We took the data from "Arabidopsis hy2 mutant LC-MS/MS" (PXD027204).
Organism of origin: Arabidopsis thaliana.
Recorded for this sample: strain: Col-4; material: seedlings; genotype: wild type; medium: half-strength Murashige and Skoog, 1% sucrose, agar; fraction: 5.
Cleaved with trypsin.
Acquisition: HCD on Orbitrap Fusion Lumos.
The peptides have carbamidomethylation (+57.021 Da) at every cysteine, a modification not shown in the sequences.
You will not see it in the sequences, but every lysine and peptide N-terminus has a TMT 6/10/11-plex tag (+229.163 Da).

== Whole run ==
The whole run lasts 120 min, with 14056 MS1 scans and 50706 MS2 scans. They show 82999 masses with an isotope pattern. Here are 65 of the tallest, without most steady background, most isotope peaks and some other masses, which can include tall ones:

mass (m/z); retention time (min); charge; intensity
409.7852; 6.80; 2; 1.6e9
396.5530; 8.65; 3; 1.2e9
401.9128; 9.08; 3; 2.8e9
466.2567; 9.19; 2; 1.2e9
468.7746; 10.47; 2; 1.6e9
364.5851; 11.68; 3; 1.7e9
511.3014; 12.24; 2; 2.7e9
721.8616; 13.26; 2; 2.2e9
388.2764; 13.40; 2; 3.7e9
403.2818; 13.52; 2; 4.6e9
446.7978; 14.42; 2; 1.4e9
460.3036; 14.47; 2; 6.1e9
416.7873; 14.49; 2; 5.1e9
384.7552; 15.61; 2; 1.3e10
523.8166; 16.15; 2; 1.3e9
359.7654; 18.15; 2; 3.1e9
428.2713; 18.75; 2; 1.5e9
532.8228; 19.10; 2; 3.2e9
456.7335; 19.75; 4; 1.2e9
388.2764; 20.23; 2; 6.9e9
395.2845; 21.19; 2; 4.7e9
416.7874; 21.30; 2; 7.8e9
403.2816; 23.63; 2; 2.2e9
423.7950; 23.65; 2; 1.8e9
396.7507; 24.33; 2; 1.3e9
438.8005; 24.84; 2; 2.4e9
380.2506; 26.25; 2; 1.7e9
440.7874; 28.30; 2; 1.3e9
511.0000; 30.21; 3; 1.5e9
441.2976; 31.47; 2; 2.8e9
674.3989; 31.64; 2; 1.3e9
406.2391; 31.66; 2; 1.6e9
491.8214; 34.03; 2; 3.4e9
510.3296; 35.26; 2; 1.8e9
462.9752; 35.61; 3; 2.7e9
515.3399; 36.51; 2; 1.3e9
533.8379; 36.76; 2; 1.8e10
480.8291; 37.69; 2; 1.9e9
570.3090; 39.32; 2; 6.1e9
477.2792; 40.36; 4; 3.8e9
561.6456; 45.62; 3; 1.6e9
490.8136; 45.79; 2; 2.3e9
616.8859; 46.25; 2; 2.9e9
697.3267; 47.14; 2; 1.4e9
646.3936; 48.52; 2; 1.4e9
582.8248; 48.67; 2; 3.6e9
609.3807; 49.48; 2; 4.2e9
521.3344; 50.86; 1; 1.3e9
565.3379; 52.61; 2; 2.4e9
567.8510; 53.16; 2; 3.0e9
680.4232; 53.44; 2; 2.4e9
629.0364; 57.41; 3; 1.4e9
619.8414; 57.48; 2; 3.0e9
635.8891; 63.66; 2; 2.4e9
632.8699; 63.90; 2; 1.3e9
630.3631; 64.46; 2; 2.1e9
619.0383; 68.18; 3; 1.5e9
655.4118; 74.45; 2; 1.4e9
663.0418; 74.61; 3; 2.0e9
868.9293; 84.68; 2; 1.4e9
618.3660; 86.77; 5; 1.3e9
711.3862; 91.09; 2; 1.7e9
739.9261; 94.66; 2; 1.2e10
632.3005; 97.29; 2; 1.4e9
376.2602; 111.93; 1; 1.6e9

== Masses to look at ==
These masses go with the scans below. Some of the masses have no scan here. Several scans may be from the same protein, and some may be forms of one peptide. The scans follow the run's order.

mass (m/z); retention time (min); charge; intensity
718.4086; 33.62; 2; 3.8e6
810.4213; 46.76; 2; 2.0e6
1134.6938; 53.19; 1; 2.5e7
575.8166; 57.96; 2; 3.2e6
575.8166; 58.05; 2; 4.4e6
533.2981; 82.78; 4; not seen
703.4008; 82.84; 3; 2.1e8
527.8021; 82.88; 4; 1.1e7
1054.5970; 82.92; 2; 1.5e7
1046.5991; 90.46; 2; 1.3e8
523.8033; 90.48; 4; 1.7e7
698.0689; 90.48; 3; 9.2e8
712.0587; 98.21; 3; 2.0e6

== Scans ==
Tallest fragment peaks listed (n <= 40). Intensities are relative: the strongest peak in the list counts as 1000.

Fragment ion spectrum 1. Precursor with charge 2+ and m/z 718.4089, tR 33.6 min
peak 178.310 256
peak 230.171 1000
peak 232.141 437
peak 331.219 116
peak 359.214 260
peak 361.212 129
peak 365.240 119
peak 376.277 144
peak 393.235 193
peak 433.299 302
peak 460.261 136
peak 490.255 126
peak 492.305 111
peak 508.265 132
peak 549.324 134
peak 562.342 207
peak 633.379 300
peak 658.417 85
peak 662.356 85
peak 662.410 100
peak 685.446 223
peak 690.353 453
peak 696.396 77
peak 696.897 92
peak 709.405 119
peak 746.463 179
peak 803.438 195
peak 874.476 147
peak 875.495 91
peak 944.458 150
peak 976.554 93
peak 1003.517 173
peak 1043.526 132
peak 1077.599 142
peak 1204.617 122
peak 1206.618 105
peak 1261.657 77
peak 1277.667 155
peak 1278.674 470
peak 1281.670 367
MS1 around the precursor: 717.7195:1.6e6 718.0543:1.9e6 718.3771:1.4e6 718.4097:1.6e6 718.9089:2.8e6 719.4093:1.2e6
Peak assignments:
y1 +K: 376.277
y2 +G: 433.299
y3 +E: 562.342
y4 +A: 633.379
y5 +I: 746.463
y7 +TE: 976.554
y8 +T: 1077.599
b1 +E: 359.214
b2 +T: 460.261
b4 +TE: 690.353
b5 +I: 803.438
b6 +A: 874.476
b7 +E: 1003.517
a1: 331.219
a4: 662.356
precursor-H2O++: 709.405
whole tag: 230.171
Assignment: ETTEIAEGK (very strong, 99%)

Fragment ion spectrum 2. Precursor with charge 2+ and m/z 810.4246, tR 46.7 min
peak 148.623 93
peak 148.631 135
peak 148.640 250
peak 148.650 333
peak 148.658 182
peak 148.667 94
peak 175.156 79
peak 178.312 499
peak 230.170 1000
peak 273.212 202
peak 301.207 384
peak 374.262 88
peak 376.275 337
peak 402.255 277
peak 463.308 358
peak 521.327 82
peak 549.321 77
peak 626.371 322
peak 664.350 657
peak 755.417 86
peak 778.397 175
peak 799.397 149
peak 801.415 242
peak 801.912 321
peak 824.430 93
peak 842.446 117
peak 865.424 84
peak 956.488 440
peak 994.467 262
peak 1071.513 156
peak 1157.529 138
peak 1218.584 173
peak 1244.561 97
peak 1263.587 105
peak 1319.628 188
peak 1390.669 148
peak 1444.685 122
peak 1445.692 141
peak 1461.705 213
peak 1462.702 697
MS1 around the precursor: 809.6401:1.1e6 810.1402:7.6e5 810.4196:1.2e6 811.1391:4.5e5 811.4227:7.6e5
Peak assignments:
y1 +K: 376.275
y2 +S: 463.308
y3 +Y: 626.371
y4 +E: 755.417
y5 +S: 842.446
y6 +N: 956.488
y7 +D: 1071.513
y8 +F: 1218.584
y9 +T: 1319.628
b1 +A: 301.207
b2 +T: 402.255
b3 +F: 549.321
b4 +D: 664.350
b5 +N: 778.397
b6 +S: 865.424
b7 +E: 994.467
b8 +Y: 1157.529
b9 +S: 1244.561
y5-H2O: 824.430
a1: 273.212
a2: 374.262
a3: 521.327
precursor-H2O++: 801.415
precursor-NH3++: 801.912
whole tag: 230.170
Assignment: ATFDNSEYSK (very strong, 99%)

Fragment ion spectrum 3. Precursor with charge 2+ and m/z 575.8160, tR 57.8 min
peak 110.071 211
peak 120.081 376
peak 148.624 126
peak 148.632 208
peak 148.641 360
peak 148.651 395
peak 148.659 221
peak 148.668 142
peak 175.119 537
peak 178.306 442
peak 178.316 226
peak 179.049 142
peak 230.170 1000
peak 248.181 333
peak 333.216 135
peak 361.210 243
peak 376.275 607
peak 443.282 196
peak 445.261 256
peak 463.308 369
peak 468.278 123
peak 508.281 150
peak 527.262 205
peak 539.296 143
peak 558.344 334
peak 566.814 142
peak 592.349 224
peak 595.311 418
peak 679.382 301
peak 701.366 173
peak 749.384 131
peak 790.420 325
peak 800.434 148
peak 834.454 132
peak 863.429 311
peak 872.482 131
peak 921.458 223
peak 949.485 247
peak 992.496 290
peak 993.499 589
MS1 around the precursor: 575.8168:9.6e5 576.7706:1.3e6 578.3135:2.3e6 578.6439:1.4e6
Peak assignments:
y1 +R: 175.119
y7: 790.420
b1 +M: 361.210
b2 +F: 508.281
b3 +S: 595.311
b5 +PG: 749.384
b6 +N: 863.429
y5-NH3: 539.296
a1: 333.216
precursor-H2O++: 566.814
imm F: 120.081
whole tag: 230.170
Assignment: MFSPGNLR (very strong, 99%)

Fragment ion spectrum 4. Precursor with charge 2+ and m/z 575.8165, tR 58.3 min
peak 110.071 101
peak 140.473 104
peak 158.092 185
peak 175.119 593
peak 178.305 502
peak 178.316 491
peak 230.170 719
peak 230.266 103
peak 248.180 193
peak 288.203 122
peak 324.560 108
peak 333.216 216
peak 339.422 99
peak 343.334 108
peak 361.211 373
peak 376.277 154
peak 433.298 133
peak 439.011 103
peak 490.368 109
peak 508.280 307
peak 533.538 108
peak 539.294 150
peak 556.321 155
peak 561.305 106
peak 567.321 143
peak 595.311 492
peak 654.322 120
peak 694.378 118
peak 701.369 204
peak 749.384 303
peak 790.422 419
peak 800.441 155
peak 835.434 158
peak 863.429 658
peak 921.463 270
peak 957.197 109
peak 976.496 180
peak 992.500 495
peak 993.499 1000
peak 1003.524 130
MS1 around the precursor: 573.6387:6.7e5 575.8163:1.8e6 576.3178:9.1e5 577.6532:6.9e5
Same precursor as scan 3. Recurring here: that scan's b1, b2, b3, b5, b6, y1 and y7.
Peak assignments:
y1 +R: 175.119
y2 +L: 288.203
y5 +PGN: 556.321
y7 +FS: 790.422
b1 +M: 361.211
b2 +F: 508.280
b3 +S: 595.311
b5 +PG: 749.384
b6 +N: 863.429
y1-NH3: 158.092
y5-NH3: 539.294
a1: 333.216
a3: 567.321
a6: 835.434
whole tag: 230.170
Assignment: MFSPGNLR (very strong, 99%)

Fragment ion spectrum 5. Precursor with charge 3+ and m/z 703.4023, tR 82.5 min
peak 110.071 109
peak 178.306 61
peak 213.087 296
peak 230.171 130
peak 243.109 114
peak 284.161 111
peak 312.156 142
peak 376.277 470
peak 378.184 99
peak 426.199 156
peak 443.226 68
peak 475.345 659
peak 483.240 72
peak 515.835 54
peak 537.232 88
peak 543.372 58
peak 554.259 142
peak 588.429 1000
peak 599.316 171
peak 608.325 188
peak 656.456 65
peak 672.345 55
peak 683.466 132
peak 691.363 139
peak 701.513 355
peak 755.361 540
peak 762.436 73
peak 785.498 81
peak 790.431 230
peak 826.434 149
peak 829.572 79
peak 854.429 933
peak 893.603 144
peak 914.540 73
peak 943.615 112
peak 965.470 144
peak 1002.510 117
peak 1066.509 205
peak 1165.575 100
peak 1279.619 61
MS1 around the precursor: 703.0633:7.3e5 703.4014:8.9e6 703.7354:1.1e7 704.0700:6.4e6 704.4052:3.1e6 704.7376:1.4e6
Peak assignments:
y1 +K: 376.277
y2 +V: 475.345
y3 +I: 588.429
y4 +I: 701.513
y5 +Q: 829.572
y6 +N: 943.615
b4: 608.325
b5 +M[Oxidation]: 755.361
b6 +V: 854.429
b8 +PD: 1066.509
b9 +V: 1165.575
b10 +N: 1279.619
b5-CH4SO: 691.363
b6-CH4SO: 790.431
b8-CH4SO: 1002.510
a6: 826.434
int. PD: 213.087
int. NQ: 243.109
int. VPD: 312.156
int. PDVN: 426.199
int. PDVNQ: 554.259
whole tag: 230.171
Assignment: YTGGM[Oxidation]VPDVNQIIVK (very strong, 99%)
Further peaks fit a co-eluting peptide: IQVIPLHLPPGDPTPER [z=3] - y5 599.316, b4 683.466, b6 893.603, y9 965.470

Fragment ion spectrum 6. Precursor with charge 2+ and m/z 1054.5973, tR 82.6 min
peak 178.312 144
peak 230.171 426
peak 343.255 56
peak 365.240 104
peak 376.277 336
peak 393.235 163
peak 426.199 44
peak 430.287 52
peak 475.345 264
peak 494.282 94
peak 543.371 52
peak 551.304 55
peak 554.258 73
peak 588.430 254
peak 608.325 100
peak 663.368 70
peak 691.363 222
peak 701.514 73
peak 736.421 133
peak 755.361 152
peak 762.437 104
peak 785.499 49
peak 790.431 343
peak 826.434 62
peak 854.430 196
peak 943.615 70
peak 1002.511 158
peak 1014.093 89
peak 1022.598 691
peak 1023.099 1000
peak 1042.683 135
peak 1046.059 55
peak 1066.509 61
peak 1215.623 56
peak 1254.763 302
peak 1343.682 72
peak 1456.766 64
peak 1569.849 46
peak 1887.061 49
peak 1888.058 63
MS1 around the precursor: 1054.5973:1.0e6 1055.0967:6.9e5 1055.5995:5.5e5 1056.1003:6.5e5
Same neutral mass as scan 5, in a different charge state and at about the same time. The peaks in common include that scan's b5, b6, b8, y1, y2, y3, y4 and y6.
Peak assignments:
y1 +K: 376.277
y2 +V: 475.345
y3 +I: 588.430
y4 +I: 701.514
y6 +NQ: 943.615
y7 +V: 1042.683
y9 +PD: 1254.763
b1 +Y: 393.235
b2 +T: 494.282
b3 +G: 551.304
b4 +G: 608.325
b5 +M[Oxidation]: 755.361
b6 +V: 854.430
b8 +PD: 1066.509
b5-CH4SO: 691.363
b6-CH4SO: 790.431
b8-CH4SO: 1002.511
b10-CH4SO: 1215.623
b11-CH4SO: 1343.682
b12-CH4SO: 1456.766
b13-CH4SO: 1569.849
a1: 365.240
a6: 826.434
precursor-CH4SO++: 1022.598
int. PDVN: 426.199
int. PDVNQ: 554.258
whole tag: 230.171
precursor-CH4SO++ isotope: 1023.099
Assignment: YTGGM[Oxidation]VPDVNQIIVK (very strong, 99%)

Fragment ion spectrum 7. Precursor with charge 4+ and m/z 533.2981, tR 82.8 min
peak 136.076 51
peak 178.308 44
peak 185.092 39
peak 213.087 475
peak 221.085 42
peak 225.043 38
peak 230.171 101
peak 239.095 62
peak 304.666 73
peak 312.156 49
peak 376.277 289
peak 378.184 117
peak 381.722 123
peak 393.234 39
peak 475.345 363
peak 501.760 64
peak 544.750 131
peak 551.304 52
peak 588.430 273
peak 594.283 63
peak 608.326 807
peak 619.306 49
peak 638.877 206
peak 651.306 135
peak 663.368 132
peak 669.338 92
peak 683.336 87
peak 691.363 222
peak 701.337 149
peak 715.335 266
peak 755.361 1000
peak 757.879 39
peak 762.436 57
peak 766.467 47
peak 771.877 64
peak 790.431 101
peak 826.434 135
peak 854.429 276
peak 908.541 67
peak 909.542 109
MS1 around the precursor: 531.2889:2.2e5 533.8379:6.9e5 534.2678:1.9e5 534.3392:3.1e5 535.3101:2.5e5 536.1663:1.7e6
Compared with scan 5, this peptide measures about 21.98 Da heavier. The peaks in common include scan 5's b4, b5, b6, y1, y2 and y3.
Peak assignments:
y1 +K: 376.277
y2 +V: 475.345
y3 +I: 588.430
y9++: 638.877
b1 +Y: 393.234
b3 +TG: 551.304
b4 +G: 608.326
b5 +M[Oxidation]: 755.361
b6 +V: 854.429
b5-CH4SO: 691.363
b6-CH4SO: 790.431
a6: 826.434
imm Y: 136.076
whole tag: 230.171
Assignment: YTGGM[Oxidation]VPDVNQIIVK plus a sodium ion in place of a proton (+21.982 Da), site not determined (strong, 90%)

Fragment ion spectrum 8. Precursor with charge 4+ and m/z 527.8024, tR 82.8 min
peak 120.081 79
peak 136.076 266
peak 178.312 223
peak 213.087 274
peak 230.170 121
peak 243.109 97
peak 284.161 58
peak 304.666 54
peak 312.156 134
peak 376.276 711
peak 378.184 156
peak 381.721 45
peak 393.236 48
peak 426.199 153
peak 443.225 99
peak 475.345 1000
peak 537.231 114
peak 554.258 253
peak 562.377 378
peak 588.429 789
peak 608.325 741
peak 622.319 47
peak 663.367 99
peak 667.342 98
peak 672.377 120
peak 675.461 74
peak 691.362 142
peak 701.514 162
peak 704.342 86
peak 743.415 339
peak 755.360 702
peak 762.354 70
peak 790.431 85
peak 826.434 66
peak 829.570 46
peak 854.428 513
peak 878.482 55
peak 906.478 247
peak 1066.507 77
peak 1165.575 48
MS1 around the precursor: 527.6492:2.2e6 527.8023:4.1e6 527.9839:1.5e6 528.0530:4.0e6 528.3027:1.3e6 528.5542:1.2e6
Same neutral mass as scan 6, in a different charge state and at about the same time. The peaks in common include scan 6's b4, b5, b6, b8, y1, y2, y3 and y4.
Peak assignments:
y1 +K: 376.276
y2 +V: 475.345
y3 +I: 588.429
y4 +I: 701.514
y5 +Q: 829.570
b1 +Y: 393.236
b4 +TGG: 608.325
b5 +M[Oxidation]: 755.360
b6 +V: 854.428
b8 +PD: 1066.507
b9 +V: 1165.575
b5-CH4SO: 691.362
b6-CH4SO: 790.431
a6: 826.434
int. PD: 213.087
int. NQ: 243.109
int. VPD: 312.156
int. PDVN: 426.199
int. PDVNQ: 554.258
int. PDVNQI: 667.342
imm Y: 136.076
whole tag: 230.170
Assignment: YTGGM[Oxidation]VPDVNQIIVK (very strong, 99%)
Further peaks fit a co-eluting peptide: LVDDAYLSVK [z=3] - y3 562.377, b4 672.377, y4 675.461, b5 743.415, b6 906.478

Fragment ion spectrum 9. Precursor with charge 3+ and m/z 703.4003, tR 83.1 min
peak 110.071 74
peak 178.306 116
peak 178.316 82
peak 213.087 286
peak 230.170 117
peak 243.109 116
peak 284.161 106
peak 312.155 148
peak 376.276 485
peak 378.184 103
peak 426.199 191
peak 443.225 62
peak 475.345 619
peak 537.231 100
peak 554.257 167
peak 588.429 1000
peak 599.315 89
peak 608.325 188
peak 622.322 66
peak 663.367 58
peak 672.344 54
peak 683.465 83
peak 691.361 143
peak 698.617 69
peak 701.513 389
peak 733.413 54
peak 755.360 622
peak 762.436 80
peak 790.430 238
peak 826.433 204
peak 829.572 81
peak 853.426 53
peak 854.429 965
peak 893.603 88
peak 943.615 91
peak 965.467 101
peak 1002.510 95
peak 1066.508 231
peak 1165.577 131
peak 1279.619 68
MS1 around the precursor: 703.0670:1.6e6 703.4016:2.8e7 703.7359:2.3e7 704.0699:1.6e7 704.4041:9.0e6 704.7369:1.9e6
Same neutral mass as scan 6, at another charge. Shared peaks include scan 6's b5, b6, b8, y1, y2, y3, y4 and y6.
Peak assignments:
y1 +K: 376.276
y2 +V: 475.345
y3 +I: 588.429
y4 +I: 701.513
y5 +Q: 829.572
y6 +N: 943.615
b4: 608.325
b5 +M[Oxidation]: 755.360
b6 +V: 854.429
b8 +PD: 1066.508
b9 +V: 1165.577
b10 +N: 1279.619
b5-CH4SO: 691.361
b6-CH4SO: 790.430
b8-CH4SO: 1002.510
a6: 826.433
int. PD: 213.087
int. NQ: 243.109
int. VPD: 312.155
int. PDVN: 426.199
int. PDVNQ: 554.257
whole tag: 230.170
Assignment: YTGGM[Oxidation]VPDVNQIIVK (very strong, 99%)

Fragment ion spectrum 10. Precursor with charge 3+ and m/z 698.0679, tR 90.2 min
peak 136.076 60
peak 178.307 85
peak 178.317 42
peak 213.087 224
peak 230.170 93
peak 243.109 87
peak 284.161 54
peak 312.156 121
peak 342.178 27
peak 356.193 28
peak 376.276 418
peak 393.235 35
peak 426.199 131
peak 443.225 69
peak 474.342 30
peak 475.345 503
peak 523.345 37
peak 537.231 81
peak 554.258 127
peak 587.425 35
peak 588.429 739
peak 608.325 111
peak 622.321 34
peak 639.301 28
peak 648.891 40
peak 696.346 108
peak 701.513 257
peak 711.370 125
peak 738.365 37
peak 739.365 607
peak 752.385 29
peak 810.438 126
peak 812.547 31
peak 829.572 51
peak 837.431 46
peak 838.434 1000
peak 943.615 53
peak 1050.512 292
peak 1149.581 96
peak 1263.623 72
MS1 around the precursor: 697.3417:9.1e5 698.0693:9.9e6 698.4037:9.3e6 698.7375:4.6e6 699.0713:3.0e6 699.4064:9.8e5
Relative to scan 9, the neutral mass is about 16.00 Da lighter. Recurring here: that scan's b4, y1, y2, y3, y4, y5 and y6. Moved by the same mass: scan 9's b5 to 739.365, b6 to 838.434, b8 to 1050.512, b9 to 1149.581, b10 to 1263.623.
Peak assignments:
y1 +K: 376.276
y2 +V: 475.345
y3 +I: 588.429
y4 +I: 701.513
y5 +Q: 829.572
y6 +N: 943.615
b1 +Y: 393.235
b4 +TGG: 608.325
b5 +M: 739.365
b6 +V: 838.434
b8 +PD: 1050.512
b9 +V: 1149.581
b10 +N: 1263.623
y5-NH3: 812.547
a5: 711.370
a6: 810.438
int. PD: 213.087
int. NQ: 243.109
int. VPD: 312.156
int. VNQ: 342.178
int. NQI: 356.193
int. PDVN: 426.199
int. PDVNQ: 554.258
imm Y: 136.076
whole tag: 230.170
Assignment: YTGGMVPDVNQIIVK (very strong, 99%)

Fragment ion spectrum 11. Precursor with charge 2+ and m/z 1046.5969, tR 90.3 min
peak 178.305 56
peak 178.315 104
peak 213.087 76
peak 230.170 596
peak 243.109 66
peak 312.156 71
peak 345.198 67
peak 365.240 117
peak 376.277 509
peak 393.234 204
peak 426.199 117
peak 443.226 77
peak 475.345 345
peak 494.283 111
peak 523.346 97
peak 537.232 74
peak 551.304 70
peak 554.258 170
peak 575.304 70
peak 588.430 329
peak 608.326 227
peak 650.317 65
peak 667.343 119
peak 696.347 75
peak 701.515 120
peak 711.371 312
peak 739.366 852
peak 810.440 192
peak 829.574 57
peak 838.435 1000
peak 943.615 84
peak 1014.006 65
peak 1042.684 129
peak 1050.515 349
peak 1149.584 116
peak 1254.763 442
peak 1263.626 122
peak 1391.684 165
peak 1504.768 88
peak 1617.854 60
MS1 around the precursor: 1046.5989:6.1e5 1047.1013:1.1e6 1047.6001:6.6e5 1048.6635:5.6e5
The same neutral mass as scan 10, at another charge and at about the same time. The peaks in common include that scan's b9, b10, y1, y2, y3, y4, y5 and y6.
Peak assignments:
y1 +K: 376.277
y2 +V: 475.345
y3 +I: 588.430
y4 +I: 701.515
y5 +Q: 829.574
y6 +N: 943.615
y7 +V: 1042.684
y9 +PD: 1254.763
b1 +Y: 393.234
b2 +T: 494.283
b3 +G: 551.304
b4 +G: 608.326
b5 +M: 739.366
b6 +V: 838.435
b8 +PD: 1050.515
b9 +V: 1149.584
b10 +N: 1263.626
b11 +Q: 1391.684
b12 +I: 1504.768
b13 +I: 1617.854
a1: 365.240
a5: 711.371
a6: 810.440
int. PD: 213.087
int. NQ: 243.109
int. VPD: 312.156
int. PDVN: 426.199
int. PDVNQ: 554.258
int. PDVNQI: 667.343
whole tag: 230.170
Assignment: YTGGMVPDVNQIIVK (very strong, 99%)

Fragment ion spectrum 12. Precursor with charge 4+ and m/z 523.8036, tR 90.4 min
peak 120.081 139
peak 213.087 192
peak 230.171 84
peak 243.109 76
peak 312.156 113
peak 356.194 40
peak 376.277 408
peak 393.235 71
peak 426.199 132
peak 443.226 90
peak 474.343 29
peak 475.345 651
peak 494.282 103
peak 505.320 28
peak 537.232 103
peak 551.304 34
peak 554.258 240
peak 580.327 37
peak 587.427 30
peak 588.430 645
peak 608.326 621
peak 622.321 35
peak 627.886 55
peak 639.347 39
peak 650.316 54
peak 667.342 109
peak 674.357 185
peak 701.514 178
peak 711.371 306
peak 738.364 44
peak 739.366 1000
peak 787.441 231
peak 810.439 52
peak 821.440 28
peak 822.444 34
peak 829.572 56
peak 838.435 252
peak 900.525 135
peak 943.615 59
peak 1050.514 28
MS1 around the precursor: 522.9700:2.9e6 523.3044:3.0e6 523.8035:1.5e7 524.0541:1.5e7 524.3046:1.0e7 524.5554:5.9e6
Same neutral mass as scan 10, in a different charge state and at about the same time. Recurring here: scan 10's b6, b8, y1, y2, y3, y4, y5 and y6.
Peak assignments:
y1 +K: 376.277
y2 +V: 475.345
y3 +I: 588.430
y4 +I: 701.514
y5 +Q: 829.572
y6 +N: 943.615
y9++ +PDV: 627.886
b1 +Y: 393.235
b2 +T: 494.282
b3 +G: 551.304
b4 +G: 608.326
b5 +M: 739.366
b6 +V: 838.435
b8 +PD: 1050.514
a4: 580.327
a5: 711.371
a6: 810.439
int. PD: 213.087
int. NQ: 243.109
int. VPD: 312.156
int. NQI: 356.194
int. PDVN: 426.199
int. PDVNQ: 554.258
int. PDVNQI: 667.342
whole tag: 230.171
Assignment: YTGGMVPDVNQIIVK (very strong, 99%)

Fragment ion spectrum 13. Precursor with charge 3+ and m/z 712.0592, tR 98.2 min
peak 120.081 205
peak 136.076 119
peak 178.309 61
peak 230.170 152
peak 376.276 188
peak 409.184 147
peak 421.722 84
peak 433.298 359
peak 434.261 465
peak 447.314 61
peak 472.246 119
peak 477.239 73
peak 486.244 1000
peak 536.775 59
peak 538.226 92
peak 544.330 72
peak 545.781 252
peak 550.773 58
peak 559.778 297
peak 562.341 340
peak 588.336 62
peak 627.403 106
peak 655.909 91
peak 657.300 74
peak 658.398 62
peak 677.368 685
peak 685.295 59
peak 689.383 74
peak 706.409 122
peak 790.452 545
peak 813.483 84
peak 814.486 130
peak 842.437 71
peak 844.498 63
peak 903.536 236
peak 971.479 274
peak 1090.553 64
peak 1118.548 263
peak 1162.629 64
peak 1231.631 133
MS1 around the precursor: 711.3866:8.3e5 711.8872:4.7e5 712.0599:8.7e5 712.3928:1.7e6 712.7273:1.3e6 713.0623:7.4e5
Peak assignments:
y1 +K: 376.276
y2 +G: 433.298
y3 +E: 562.341
y4 +D: 677.368
y5 +L: 790.452
y6 +L: 903.536
b2 +GF: 434.261
b4 +PG: 588.336
b5 +T: 689.383
b6 +H[Oxidation]: 842.437
b6++: 421.722
b7 +E: 971.479
b7++: 486.244
b8 +F: 1118.548
b8++: 559.778
b9 +L: 1231.631
y3-H2O: 544.330
b7-H2O++: 477.239
b8-H2O++: 550.773
a8: 1090.553
int. PGTH[Oxidation]: 409.184
int. PGTH[Oxidation]E: 538.226
int. PGTH[Oxidation]EF: 685.295
imm F: 120.081
whole tag: 230.170
Assignment: GFPGTH[Oxidation]EFLLLDEGK (strong, 90%)

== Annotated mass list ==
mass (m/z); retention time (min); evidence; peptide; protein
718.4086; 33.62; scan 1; ETTEIAEGK; At3g55800
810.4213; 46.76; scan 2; ATFDNSEYSK; At3g55800
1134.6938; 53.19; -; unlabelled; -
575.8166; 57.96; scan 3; MFSPGNLR; At3g55800
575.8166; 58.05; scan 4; MFSPGNLR; At3g55800
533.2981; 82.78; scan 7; YTGGM[Oxidation]VPDVNQIIVK + a sodium ion in place of a proton (+21.982 Da) (site open); At3g55800
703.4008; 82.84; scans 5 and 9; YTGGM[Oxidation]VPDVNQIIVK; At3g55800
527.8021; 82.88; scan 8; YTGGM[Oxidation]VPDVNQIIVK; At3g55800
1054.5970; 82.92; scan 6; YTGGM[Oxidation]VPDVNQIIVK; At3g55800
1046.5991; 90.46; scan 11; YTGGMVPDVNQIIVK; At3g55800
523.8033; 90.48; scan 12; YTGGMVPDVNQIIVK; At3g55800
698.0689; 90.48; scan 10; YTGGMVPDVNQIIVK; At3g55800
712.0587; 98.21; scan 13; GFPGTH[Oxidation]EFLLLDEGK; At3g55800

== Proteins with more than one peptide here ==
- Scans 1, 2, 3, 4, 5, 6, 7, 8, 9, 10, 11, 12 and 13: 5 peptides of Sedoheptulose-1,7-bisphosphatase, chloroplastic (At3g55800, P46283). These scans cover residues 231-245, 251-277 and 291-305 of its 393 residues.